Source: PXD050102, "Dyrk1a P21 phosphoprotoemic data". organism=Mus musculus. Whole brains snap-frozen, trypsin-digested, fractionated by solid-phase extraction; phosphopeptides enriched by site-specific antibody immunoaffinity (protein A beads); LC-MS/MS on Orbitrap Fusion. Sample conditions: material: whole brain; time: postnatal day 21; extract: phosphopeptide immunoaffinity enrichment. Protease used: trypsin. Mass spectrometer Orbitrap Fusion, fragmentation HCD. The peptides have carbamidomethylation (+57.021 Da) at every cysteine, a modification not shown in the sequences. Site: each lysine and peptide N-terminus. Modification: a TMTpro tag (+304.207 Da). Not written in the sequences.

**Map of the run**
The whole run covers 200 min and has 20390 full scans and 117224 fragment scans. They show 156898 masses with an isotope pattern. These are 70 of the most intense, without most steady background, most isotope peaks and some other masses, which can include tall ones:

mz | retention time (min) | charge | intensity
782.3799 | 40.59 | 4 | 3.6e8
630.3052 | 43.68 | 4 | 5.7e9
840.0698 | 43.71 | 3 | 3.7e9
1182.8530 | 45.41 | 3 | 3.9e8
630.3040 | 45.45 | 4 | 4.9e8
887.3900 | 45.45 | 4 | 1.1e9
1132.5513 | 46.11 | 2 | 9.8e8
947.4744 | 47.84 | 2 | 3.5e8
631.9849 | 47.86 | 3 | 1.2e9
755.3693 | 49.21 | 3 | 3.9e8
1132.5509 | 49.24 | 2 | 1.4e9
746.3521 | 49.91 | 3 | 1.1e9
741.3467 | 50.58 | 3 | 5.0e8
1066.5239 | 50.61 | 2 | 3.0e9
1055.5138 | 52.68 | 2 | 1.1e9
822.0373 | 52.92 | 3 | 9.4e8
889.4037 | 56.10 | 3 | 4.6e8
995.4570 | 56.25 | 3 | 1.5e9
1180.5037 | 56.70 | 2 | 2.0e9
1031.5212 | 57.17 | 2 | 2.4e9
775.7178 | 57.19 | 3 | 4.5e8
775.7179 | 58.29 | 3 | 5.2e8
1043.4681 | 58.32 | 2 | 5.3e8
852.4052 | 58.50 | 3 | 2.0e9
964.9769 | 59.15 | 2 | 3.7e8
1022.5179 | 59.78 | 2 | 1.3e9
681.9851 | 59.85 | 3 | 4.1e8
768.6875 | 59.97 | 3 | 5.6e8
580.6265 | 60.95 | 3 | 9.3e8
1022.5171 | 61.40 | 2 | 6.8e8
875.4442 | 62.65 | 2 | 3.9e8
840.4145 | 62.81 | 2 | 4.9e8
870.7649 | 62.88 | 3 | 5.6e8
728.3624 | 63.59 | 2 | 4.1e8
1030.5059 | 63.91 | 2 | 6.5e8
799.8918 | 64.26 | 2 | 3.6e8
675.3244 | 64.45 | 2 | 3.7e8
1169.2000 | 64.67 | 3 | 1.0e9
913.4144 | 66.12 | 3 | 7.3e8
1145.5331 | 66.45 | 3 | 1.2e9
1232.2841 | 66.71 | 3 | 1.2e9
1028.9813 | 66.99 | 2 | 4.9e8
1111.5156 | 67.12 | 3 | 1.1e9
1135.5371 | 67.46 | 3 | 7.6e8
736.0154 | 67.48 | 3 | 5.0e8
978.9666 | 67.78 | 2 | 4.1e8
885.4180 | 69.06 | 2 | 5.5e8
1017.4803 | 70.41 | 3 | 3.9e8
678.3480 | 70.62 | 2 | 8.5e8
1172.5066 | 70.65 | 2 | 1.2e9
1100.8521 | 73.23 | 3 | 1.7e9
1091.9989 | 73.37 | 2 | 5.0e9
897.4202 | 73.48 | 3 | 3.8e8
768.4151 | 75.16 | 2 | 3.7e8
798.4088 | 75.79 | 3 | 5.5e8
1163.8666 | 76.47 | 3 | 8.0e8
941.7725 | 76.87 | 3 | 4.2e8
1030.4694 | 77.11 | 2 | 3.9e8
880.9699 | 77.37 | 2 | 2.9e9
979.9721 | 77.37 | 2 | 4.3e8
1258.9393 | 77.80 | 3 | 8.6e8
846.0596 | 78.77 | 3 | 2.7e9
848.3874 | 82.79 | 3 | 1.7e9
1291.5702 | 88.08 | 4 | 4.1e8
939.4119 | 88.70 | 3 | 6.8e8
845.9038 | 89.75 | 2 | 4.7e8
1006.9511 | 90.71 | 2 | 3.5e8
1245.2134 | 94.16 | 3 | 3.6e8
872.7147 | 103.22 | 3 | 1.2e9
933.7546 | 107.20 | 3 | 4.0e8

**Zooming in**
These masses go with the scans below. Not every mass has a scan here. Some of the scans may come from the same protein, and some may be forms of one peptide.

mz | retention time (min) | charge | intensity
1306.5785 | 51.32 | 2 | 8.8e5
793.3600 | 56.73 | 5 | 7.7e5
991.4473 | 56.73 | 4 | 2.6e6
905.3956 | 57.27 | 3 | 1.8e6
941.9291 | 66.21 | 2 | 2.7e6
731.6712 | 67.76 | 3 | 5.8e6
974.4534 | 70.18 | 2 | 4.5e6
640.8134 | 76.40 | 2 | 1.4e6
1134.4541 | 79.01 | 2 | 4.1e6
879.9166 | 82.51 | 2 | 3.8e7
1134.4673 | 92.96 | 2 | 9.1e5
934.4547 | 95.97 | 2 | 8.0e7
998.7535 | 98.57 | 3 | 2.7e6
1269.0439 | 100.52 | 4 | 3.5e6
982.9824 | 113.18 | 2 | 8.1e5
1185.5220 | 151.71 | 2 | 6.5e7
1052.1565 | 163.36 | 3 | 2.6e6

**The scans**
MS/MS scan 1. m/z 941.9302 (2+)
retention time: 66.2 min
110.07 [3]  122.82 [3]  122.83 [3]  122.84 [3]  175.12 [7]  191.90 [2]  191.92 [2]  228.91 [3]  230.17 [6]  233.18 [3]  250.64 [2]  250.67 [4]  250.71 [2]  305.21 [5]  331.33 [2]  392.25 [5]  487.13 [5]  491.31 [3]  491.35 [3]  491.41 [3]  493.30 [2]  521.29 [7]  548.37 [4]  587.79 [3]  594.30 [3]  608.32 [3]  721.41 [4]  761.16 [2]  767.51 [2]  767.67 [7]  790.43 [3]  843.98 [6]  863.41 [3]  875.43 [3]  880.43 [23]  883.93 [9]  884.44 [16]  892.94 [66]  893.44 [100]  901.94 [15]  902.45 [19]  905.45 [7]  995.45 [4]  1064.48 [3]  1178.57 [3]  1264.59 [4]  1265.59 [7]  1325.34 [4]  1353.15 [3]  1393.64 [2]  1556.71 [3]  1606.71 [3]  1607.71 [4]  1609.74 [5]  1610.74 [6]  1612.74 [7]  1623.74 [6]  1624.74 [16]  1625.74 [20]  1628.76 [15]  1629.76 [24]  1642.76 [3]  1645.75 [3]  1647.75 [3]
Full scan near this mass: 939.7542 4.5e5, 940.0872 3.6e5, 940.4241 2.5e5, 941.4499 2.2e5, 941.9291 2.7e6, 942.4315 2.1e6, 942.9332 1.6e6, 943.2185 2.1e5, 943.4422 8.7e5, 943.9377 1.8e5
Matches: {"SESLS(+79.97)DNATAFSNR": "near certain"}
Source protein: Vesicle-associated membrane protein 4 (Vamp4, O70480)
Peak assignments:
175.12: y1
305.21: cleaved tag
392.25: b1
493.30: a2
521.29: b2
594.30: y5
608.32: b3
721.41: b4
790.43: b5-H3PO4
863.41: y8-NH3
880.43: y8
892.94: precursor-H3PO4²⁺
893.44: precursor-H3PO4²⁺ M+1
905.45: b6-H3PO4
995.45: y9
1064.48: y10-H3PO4
1264.59: y12-H3PO4
1393.64: y13-H3PO4

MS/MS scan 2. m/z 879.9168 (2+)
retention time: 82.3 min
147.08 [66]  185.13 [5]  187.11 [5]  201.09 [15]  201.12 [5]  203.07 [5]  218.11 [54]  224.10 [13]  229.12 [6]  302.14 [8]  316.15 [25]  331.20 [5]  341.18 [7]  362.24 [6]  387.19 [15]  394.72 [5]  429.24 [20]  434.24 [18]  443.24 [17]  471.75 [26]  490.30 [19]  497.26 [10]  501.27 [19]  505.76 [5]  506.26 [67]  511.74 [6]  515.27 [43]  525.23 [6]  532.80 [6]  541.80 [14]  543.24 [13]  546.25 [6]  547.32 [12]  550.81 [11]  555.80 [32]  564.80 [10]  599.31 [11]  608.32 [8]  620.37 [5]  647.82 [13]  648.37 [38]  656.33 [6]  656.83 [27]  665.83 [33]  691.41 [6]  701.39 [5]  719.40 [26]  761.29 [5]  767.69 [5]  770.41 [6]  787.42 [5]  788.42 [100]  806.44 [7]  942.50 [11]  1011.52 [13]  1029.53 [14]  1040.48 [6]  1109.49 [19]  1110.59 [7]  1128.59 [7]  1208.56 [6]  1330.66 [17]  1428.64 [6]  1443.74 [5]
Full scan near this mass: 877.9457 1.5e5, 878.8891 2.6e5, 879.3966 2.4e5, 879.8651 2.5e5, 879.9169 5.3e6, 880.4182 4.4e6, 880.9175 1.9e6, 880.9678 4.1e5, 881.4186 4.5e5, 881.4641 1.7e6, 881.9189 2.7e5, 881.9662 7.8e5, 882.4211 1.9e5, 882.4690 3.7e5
Matches: {"GQGTAS(+79.97)PGSVSDLAQ": "near certain"}
Source protein: Adenylate cyclase type 9 (Adcy9, P51830)
Peak assignments:
147.08: y1
185.13: internal LA
187.11: internal SV
201.09: y2-NH3
201.12: internal DL-CO
203.07: internal SD
218.11: y2
229.12: internal DL
302.14: internal VSD
316.15: internal SDL
331.20: y3
341.18: internal PGSV
362.24: b1
387.19: internal SDLA
490.30: b2
543.24: internal PGSVSD
547.32: b3
620.37: a4
648.37: b4
691.41: a5
701.39: b5-H2O
719.40: b5
788.42: b6-H3PO4
942.50: b8-H3PO4
1029.53: b9-H3PO4
1040.48: b8
1109.49: b9-H2O
1128.59: b10-H3PO4
1208.56: b10-H2O
1330.66: b12-H3PO4
1428.64: b12
1443.74: b13-H3PO4

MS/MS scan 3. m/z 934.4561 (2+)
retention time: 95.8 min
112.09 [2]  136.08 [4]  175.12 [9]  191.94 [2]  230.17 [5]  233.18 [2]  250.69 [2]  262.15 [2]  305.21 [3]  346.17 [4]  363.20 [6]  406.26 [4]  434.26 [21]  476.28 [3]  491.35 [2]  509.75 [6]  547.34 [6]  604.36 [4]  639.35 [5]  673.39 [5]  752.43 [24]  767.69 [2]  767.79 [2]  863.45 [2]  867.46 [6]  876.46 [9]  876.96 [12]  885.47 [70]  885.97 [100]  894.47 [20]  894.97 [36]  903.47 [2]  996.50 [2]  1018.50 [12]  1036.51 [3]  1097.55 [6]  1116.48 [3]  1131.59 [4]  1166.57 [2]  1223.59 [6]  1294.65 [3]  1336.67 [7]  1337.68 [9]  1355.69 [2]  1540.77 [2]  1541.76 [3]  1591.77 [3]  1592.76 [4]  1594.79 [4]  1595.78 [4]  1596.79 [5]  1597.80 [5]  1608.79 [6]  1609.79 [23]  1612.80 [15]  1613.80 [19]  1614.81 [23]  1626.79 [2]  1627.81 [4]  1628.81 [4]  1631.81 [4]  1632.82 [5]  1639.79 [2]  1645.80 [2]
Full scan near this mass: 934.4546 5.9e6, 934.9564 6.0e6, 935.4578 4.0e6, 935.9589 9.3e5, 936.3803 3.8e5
Matches: {"ELGS(+79.97)TEDIYITSR": "near certain"}
Source protein: Disheveled-associated activator of morphogenesis 2 (Daam2, Q80U19)
Peak assignments:
112.09: imm R-NH3
136.08: imm Y
175.12: y1
262.15: y2
305.21: cleaved tag
346.17: y3-NH3
363.20: y3
406.26: a1
434.26: b1
476.28: y4
547.34: b2
604.36: b3
639.35: y5
673.39: b4-H3PO4
752.43: y6
867.46: y7
885.47: precursor-H3PO4²⁺
885.97: precursor-H3PO4²⁺ M+1
903.47: b6-H3PO4
996.50: y8
1018.50: b7-H3PO4
1097.55: y9
1116.48: b7
1131.59: b8-H3PO4
1166.57: y10-H3PO4
1223.59: y11-H3PO4
1294.65: b9-H3PO4
1336.67: y12-H3PO4
1337.68: y12-H3PO4 M+1

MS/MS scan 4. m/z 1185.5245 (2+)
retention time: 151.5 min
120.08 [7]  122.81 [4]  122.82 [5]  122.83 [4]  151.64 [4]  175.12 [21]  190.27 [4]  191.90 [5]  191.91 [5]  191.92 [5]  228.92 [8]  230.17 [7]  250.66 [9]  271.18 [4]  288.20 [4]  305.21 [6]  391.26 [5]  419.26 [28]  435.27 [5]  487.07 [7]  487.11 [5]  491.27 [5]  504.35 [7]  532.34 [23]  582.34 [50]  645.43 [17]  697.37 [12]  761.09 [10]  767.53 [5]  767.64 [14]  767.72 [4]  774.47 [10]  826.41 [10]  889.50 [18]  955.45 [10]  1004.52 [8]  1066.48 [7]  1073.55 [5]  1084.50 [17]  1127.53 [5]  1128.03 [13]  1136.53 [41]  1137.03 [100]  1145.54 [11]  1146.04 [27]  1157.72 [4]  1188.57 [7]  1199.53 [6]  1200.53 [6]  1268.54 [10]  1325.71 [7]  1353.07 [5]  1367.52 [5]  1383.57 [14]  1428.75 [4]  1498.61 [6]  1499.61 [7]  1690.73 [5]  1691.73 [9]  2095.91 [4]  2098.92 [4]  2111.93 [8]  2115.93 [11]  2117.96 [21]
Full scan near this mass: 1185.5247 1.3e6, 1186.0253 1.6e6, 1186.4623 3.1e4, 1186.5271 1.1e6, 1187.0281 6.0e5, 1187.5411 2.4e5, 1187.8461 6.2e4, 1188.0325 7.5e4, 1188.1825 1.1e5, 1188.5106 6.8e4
Matches: {"NLLEDDS(+79.97)DEEEDFFLR": "near certain"}
Source protein: Vesicle-associated membrane protein 4 (Vamp4, O70480)
Peak assignments:
120.08: imm F
175.12: y1
271.18: y2-NH3
288.20: y2
305.21: cleaved tag
391.26: a1
419.26: b1
435.27: y3
504.35: a2
532.34: b2
582.34: y4
645.43: b3
697.37: y5
774.47: b4
826.41: y6
889.50: b5
955.45: y7
1004.52: b6
1066.48: y8-H2O
1073.55: b7-H3PO4
1084.50: y8
1136.53: precursor-H3PO4²⁺
1137.03: precursor-H3PO4²⁺ M+1
1188.57: b8-H3PO4
1268.54: b8-H2O
1383.57: y11-H3PO4
1498.61: y12-H3PO4
1499.61: y12-H3PO4 M+1
1690.73: b12-H3PO4
1691.73: b12-H3PO4 M+1

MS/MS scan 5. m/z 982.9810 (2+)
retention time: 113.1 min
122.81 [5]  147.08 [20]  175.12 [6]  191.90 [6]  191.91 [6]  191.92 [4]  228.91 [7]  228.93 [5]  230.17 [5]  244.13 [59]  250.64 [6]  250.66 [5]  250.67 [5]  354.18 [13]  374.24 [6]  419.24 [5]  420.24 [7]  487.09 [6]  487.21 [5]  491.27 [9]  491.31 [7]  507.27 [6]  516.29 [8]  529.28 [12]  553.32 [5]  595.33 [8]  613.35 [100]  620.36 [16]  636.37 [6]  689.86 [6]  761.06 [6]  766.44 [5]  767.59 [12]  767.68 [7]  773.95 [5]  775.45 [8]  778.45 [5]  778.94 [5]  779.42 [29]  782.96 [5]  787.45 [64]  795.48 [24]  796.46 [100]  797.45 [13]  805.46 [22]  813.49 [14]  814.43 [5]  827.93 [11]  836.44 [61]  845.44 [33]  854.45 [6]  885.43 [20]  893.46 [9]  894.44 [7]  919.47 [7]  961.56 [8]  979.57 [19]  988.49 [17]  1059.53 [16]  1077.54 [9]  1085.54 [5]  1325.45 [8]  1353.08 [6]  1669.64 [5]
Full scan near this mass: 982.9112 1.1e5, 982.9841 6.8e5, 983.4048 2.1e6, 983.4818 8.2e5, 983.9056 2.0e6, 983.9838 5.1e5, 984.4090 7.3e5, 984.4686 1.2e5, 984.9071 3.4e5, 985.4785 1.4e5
Matches: {"DSLPSDS(+79.97)PPITVQPQ": "likely"}
Source protein: Late secretory pathway protein AVL9 homolog (Avl9, Q80U56), if the peptide is right
Peak assignments:
147.08: y1
244.13: y2
354.18: y3-H2O
420.24: b1
507.27: b2
620.36: b3
919.47: b6
988.49: b7-H3PO4
1085.54: b8-H3PO4

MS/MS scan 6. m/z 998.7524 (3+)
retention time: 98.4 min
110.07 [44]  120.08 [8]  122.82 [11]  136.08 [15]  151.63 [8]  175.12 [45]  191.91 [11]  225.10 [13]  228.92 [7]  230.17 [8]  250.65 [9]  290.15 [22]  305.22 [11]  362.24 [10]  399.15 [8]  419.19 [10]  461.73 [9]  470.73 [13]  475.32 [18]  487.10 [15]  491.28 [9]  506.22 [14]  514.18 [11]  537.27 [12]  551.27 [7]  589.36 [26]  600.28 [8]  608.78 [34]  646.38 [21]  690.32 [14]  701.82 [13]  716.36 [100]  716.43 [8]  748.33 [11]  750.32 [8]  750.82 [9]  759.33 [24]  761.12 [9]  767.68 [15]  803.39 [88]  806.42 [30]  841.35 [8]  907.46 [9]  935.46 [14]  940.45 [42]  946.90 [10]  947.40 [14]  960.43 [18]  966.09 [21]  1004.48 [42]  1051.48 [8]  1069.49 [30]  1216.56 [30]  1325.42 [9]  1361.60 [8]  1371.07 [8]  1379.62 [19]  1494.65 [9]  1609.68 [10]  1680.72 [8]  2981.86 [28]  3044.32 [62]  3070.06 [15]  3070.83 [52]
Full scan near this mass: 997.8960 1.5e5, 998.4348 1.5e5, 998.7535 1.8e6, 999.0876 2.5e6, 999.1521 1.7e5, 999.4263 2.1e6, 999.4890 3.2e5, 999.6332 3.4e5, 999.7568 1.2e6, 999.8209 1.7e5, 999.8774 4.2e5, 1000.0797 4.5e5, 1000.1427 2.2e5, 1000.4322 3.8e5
Matches: {"GLNGCES(+79.97)PDADDYFEHSPLSEDR": "near certain"}
Source protein: Myocyte-specific enhancer factor 2A (Mef2a, Q60929)
Peak assignments:
110.07: imm H
120.08: imm F
136.08: imm Y
175.12: y1
225.10: internal HS
290.15: y2
305.22: cleaved tag
362.24: b1
399.15: internal PDAD
419.19: y3
461.73: y8-H2O²⁺
470.73: y8²⁺
475.32: b2
506.22: y4
514.18: internal PDADD
589.36: b3
608.78: y10²⁺
646.38: b4
690.32: y11²⁺
716.36: y6
803.39: y7
806.42: b5
907.46: a6
935.46: b6
940.45: y8
946.90: y16²⁺
947.40: y16²⁺ M+1
966.09: precursor-H3PO4³⁺
1004.48: b7-H3PO4
1051.48: y9-H2O
1069.49: y9
1216.56: y10
1379.62: y11
1494.65: y12
1609.68: y13
1680.72: y14

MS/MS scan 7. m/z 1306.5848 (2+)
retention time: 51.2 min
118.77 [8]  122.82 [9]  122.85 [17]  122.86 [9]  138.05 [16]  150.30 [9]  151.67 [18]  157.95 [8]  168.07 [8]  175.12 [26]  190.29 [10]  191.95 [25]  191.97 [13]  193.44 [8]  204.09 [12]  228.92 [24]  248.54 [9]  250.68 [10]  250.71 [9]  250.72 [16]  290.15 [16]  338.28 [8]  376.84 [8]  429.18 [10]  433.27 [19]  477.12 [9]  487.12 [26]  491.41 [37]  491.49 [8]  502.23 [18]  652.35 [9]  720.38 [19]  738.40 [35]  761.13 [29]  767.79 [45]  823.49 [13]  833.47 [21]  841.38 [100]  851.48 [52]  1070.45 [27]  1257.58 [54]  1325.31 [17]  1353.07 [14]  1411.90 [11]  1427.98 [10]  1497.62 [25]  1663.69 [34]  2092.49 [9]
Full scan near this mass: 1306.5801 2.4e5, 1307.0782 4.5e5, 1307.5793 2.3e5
Matches: {"GSTTSIPS(+79.97)PQSDGGDPNQPDDR": "very likely"}
Source protein: Nucleotidyltransferase MB21D2 (Mb21d2, Q8C525)
Peak assignments:
175.12: y1
290.15: y2
502.23: y4
720.38: b5-H2O
738.40: b5
823.49: a6
833.47: b6-H2O
841.38: y7
851.48: b6
1070.45: y10
1257.58: precursor-H3PO4²⁺
1497.62: y14
1663.69: y16-H3PO4

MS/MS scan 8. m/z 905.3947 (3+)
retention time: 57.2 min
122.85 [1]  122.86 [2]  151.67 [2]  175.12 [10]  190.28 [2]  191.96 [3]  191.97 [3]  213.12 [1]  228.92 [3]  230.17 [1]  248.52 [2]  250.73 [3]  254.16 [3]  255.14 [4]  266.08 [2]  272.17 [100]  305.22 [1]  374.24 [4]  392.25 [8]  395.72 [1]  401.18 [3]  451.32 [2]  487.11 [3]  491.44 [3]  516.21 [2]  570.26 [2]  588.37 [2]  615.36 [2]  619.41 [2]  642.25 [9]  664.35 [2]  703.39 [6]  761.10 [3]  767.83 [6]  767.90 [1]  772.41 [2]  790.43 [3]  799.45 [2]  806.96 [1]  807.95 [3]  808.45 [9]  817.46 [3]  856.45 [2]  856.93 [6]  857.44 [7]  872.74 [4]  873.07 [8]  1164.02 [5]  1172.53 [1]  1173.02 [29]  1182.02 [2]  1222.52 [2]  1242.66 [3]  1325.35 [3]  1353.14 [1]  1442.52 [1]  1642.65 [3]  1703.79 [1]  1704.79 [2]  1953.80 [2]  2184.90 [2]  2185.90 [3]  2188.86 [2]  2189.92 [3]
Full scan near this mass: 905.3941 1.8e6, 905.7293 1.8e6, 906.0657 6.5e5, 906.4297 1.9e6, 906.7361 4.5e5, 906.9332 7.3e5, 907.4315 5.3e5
Matches: {"SPVDSLSSSSSSYDGS(+79.97)DREDPR": "toss-up", "SPVDSLS(+79.97)SSSSSYDGSDREDPR": "long shot", "SPVDSLSSSSSS(+79.97)YDGSDREDPR": "long shot", "SPVDSLSS(+79.97)SSSSYDGSDREDPR": "long shot"}
The fragments leave the site open.
Source protein: Myocyte-specific enhancer factor 2A (Mef2a, Q60929), if the peptide is right
Peak assignments (best match):
175.12: y1
254.16: y2-H2O
255.14: y2-NH3
272.17: y2
305.22: cleaved tag
392.25: b1
401.18: internal DRE
516.21: internal DRED
588.37: b3
703.39: b4
772.41: b5-H2O
790.43: b5
872.74: precursor-H3PO4³⁺
873.07: precursor-H3PO4³⁺ M+1
1173.02: b20-H3PO4²⁺
1703.79: b14
1704.79: b14 M+1

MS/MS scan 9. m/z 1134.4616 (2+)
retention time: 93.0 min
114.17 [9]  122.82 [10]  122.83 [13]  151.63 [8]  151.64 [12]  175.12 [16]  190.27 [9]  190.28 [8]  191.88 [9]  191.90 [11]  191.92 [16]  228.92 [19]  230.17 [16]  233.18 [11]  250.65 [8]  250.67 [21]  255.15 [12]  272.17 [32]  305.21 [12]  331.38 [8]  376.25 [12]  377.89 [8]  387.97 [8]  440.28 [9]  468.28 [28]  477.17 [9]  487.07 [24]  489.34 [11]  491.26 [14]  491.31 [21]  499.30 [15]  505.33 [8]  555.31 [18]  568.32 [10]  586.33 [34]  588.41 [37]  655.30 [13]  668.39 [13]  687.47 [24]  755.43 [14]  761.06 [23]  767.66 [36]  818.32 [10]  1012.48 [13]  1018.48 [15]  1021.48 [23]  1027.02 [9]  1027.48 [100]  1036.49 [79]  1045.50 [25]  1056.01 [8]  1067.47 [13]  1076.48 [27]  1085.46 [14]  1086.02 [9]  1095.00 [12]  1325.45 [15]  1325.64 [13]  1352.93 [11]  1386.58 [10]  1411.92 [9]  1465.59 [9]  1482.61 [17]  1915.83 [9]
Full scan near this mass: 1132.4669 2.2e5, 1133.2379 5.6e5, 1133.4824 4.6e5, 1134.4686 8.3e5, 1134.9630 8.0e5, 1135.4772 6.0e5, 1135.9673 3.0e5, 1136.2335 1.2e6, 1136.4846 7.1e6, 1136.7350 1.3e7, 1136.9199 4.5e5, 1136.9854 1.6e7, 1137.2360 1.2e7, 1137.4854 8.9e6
Matches: {"YSISS(+79.97)S(+79.97)CSSSGDSGGLPR": "long shot", "YSISS(+79.97)SCSS(+79.97)SGDSGGLPR": "long shot", "YSISS(+79.97)SCS(+79.97)SSGDSGGLPR": "long shot", "YSISS(+79.97)SCSSS(+79.97)GDSGGLPR": "long shot"}
The fragments leave the site open.
Source protein: Adenylate cyclase type 9 (Adcy9, P51830), if the peptide is right
Peak assignments (best match):
175.12: y1
255.15: y2-NH3
272.17: y2
305.21: cleaved tag
440.28: a1
468.28: b1
499.30: y5
555.31: b2
568.32: y6-H2O
586.33: y6
668.39: b3
755.43: b4

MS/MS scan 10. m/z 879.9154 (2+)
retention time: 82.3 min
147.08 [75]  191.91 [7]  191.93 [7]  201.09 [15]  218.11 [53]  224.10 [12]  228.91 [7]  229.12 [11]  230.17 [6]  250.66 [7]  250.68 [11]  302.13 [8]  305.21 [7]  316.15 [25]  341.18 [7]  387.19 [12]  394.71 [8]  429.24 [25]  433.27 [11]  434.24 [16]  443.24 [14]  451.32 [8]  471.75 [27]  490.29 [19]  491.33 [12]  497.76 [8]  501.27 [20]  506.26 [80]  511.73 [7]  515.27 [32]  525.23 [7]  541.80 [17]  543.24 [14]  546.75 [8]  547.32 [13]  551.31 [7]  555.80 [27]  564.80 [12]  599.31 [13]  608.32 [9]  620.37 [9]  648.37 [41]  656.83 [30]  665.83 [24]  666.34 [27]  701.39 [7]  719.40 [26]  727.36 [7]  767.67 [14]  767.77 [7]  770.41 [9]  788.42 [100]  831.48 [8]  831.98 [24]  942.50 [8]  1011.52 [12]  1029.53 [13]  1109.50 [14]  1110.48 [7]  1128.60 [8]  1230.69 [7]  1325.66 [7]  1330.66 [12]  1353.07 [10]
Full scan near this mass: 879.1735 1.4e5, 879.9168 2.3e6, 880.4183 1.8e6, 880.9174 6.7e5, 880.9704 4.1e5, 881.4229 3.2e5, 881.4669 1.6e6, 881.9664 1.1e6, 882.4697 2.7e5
Same precursor as scan 2 and at about the same time. Recurring here: scan 2's b2, b3, b4, b5, y1 and y2.
Matches: {"GQGTAS(+79.97)PGSVSDLAQ": "near certain"}
Source protein: Adenylate cyclase type 9 (Adcy9, P51830)
Peak assignments:
147.08: y1
201.09: y2-NH3
218.11: y2
302.13: internal VSD
305.21: cleaved tag
316.15: internal SDL
341.18: internal PGSV
387.19: internal SDLA
490.29: b2
543.24: internal PGSVSD
547.32: b3
620.37: a4
648.37: b4
701.39: b5-H2O
719.40: b5
788.42: b6-H3PO4
942.50: b8-H3PO4
1029.53: b9-H3PO4
1109.50: b9-H2O
1110.48: b9-NH3
1128.60: b10-H3PO4
1330.66: b12-H3PO4

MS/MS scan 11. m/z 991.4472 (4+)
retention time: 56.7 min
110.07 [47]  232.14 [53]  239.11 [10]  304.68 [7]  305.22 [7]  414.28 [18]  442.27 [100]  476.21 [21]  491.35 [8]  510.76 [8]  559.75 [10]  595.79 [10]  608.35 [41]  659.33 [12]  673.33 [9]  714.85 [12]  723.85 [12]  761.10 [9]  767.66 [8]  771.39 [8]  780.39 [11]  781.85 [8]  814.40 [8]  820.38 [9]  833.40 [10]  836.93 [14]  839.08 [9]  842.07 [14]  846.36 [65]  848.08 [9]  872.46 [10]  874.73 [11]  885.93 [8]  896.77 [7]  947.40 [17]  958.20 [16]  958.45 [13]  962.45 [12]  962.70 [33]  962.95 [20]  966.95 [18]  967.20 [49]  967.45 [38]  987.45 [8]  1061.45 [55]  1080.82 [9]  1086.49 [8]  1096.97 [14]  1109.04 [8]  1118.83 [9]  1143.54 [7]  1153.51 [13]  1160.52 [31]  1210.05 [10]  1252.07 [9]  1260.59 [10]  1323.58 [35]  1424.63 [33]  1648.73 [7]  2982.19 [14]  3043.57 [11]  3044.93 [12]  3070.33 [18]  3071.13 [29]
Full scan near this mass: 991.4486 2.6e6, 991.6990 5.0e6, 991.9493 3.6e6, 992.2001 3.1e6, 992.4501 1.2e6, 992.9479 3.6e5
Matches: {"HPS(+79.97)PGEESTHTLIASEEQSHTYVNTPTGDEDGR": "near certain"}
Source protein: Fibroblast growth factor receptor substrate 3 (Frs3, Q91WJ0)
Peak assignments:
110.07: imm H
232.14: y2
239.11: internal TH
304.68: b3-H3PO4²⁺
305.22: cleaved tag
414.28: a1
442.27: b1
476.21: y4
510.76: b7-H3PO4²⁺
559.75: b7²⁺
608.35: b3-H3PO4
673.33: b10-H3PO4²⁺
723.85: b11-H3PO4²⁺
780.39: b12-H3PO4²⁺
820.38: b12-H2O²⁺
836.93: b13-H3PO4²⁺
846.36: y8
872.46: b14-H3PO4²⁺
885.93: b13²⁺
947.40: y9
966.95: precursor-H3PO4⁴⁺
967.20: precursor-H3PO4⁴⁺ M+1
967.45: precursor-H3PO4⁴⁺ M+2
1061.45: y10
1086.49: y30³⁺
1096.97: y20²⁺
1109.04: b18-H3PO4²⁺
1153.51: y21²⁺
1160.52: y11
1210.05: y22²⁺
1252.07: y23-NH3²⁺
1260.59: y23²⁺
1323.58: y12
1424.63: y13
1648.73: y15

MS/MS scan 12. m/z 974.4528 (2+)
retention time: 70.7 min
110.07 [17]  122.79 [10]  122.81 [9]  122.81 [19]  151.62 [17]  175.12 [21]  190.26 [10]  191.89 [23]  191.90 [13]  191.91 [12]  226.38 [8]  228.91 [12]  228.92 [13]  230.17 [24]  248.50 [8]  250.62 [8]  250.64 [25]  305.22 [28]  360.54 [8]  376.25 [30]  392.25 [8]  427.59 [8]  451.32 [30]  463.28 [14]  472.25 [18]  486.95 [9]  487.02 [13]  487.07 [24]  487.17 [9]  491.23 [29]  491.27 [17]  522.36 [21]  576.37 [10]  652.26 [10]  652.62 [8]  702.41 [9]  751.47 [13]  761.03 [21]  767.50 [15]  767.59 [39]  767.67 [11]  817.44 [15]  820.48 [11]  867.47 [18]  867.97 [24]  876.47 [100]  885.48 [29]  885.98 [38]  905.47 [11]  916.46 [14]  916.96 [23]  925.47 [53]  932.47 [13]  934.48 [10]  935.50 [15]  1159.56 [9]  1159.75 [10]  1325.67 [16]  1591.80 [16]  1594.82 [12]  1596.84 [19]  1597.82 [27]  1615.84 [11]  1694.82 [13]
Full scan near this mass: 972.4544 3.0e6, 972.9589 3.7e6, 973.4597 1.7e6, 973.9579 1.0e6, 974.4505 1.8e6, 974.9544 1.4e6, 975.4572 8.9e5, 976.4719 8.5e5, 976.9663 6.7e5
Matches: {"ASLGS(+79.97)DDS(+79.97)TQAK": "very likely"}
Source protein: Adenylate cyclase type 9 (Adcy9, P51830)
Peak assignments:
305.22: cleaved tag
376.25: b1
451.32: y1
463.28: b2
522.36: y2
576.37: b3
702.41: b5-H3PO4
751.47: y4
817.44: b6-H3PO4
820.48: y5-H3PO4
925.47: precursor-H3PO4²⁺
932.47: b7-H3PO4

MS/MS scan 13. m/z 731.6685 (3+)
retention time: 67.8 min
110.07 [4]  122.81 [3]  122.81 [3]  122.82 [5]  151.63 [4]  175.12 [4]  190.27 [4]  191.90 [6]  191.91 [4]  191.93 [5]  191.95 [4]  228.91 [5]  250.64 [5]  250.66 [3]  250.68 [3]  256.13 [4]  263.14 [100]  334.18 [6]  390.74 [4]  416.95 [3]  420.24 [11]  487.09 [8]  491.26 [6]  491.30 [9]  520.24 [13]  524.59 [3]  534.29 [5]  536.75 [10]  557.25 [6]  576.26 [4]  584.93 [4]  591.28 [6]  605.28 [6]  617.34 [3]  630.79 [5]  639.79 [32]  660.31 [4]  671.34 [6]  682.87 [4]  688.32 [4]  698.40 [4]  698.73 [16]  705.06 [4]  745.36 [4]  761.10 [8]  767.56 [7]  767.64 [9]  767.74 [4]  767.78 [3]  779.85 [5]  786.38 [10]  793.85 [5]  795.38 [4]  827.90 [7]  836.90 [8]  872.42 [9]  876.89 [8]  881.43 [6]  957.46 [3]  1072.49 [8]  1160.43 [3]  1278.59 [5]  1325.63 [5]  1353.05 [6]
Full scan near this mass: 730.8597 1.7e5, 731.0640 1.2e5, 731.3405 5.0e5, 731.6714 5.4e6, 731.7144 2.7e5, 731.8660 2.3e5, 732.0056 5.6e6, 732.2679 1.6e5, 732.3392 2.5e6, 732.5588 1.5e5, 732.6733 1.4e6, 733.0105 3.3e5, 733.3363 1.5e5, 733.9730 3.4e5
Matches: {"DNHSQADHS(+79.97)PLTTAAPF": "near certain"}
Source protein: SH3 domain-binding protein 1 (Sh3bp1, P55194)
Peak assignments:
110.07: imm H
263.14: y2
334.18: y3
420.24: b1
534.29: b2
536.75: b7²⁺
605.28: b8²⁺
639.79: b9-H3PO4²⁺
671.34: b3
688.32: b10-H3PO4²⁺
793.85: b11²⁺
795.38: b12-H3PO4²⁺
881.43: b14-H3PO4²⁺
957.46: b6
1072.49: b7
1278.59: b9-H3PO4

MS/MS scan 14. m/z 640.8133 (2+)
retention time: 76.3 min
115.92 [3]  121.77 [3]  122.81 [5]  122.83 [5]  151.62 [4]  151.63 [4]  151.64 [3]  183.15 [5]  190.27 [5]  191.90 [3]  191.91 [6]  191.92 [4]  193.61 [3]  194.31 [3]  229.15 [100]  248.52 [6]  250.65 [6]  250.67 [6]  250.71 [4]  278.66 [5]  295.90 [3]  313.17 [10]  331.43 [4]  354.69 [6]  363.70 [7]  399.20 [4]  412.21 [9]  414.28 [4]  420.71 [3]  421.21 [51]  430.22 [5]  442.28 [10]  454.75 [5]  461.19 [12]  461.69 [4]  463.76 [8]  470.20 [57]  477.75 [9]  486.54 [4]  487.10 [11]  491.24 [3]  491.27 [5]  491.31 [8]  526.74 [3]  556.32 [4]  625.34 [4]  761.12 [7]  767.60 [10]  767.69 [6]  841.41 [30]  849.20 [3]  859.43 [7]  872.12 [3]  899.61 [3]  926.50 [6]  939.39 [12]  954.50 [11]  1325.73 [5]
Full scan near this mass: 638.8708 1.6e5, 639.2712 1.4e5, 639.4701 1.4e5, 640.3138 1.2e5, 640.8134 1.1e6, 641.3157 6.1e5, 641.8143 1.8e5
Matches: {"HNS(+79.97)TDLPL": "very likely"}
Source protein: Fibroblast growth factor receptor substrate 3 (Frs3, Q91WJ0)
Peak assignments:
229.15: y2
363.70: b4-H3PO4²⁺
414.28: a1
421.21: b5-H3PO4²⁺
442.28: b1
461.19: b5-H2O²⁺
461.69: b5-NH3²⁺
470.20: b5²⁺
477.75: b6-H3PO4²⁺
526.74: b6²⁺
556.32: b2
625.34: b3-H3PO4
841.41: b5-H3PO4
939.39: b5
954.50: b6-H3PO4

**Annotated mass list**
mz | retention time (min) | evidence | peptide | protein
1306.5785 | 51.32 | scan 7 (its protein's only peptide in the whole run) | GSTTSIPS(+79.97)PQSDGGDPNQPDDR | Mb21d2 (rests on one peptide)
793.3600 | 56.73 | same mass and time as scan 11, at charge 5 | HPS(+79.97)PGEESTHTLIASEEQSHTYVNTPTGDEDGR | Frs3
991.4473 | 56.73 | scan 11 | HPS(+79.97)PGEESTHTLIASEEQSHTYVNTPTGDEDGR | Frs3
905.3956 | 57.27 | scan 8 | SPVDSLSSSSSSYDGS(+79.97)DREDPR (only a guess) | Mef2a, if the peptide is right
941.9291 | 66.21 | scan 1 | SESLS(+79.97)DNATAFSNR | Vamp4
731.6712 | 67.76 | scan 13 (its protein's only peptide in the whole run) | DNHSQADHS(+79.97)PLTTAAPF | Sh3bp1 (rests on one peptide)
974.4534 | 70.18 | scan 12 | ASLGS(+79.97)DDS(+79.97)TQAK | Adcy9
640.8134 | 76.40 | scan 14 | HNS(+79.97)TDLPL | Frs3
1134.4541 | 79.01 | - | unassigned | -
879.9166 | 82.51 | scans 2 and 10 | GQGTAS(+79.97)PGSVSDLAQ | Adcy9
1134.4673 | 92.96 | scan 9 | YSISS(+79.97)S(+79.97)CSSSGDSGGLPR (only a guess) | Adcy9, if the peptide is right
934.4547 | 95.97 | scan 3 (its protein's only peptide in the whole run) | ELGS(+79.97)TEDIYITSR | Daam2 (rests on one peptide)
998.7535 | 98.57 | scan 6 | GLNGCES(+79.97)PDADDYFEHSPLSEDR | Mef2a
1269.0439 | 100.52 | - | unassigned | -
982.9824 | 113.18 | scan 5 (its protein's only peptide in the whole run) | DSLPSDS(+79.97)PPITVQPQ (uncertain) | Avl9, if the peptide is right (rests on one peptide)
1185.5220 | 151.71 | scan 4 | NLLEDDS(+79.97)DEEEDFFLR | Vamp4
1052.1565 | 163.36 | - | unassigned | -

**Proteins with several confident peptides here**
- Scans 1 and 4: 2 peptides of Vesicle-associated membrane protein 4 (Vamp4, O70480). These scans cover residues 24-39 and 88-101 of its 141 residues.
- Scans 2, 10 and 12: 2 peptides of Adenylate cyclase type 9 (Adcy9, P51830). These scans cover residues 605-619 and 1291-1302 of its 1353 residues. Scan 9 may belong here too.
- Scans 11 and 14: 2 peptides of Fibroblast growth factor receptor substrate 3 (Frs3, Q91WJ0). These scans cover residues 173-205 and 485-492 of its 492 residues.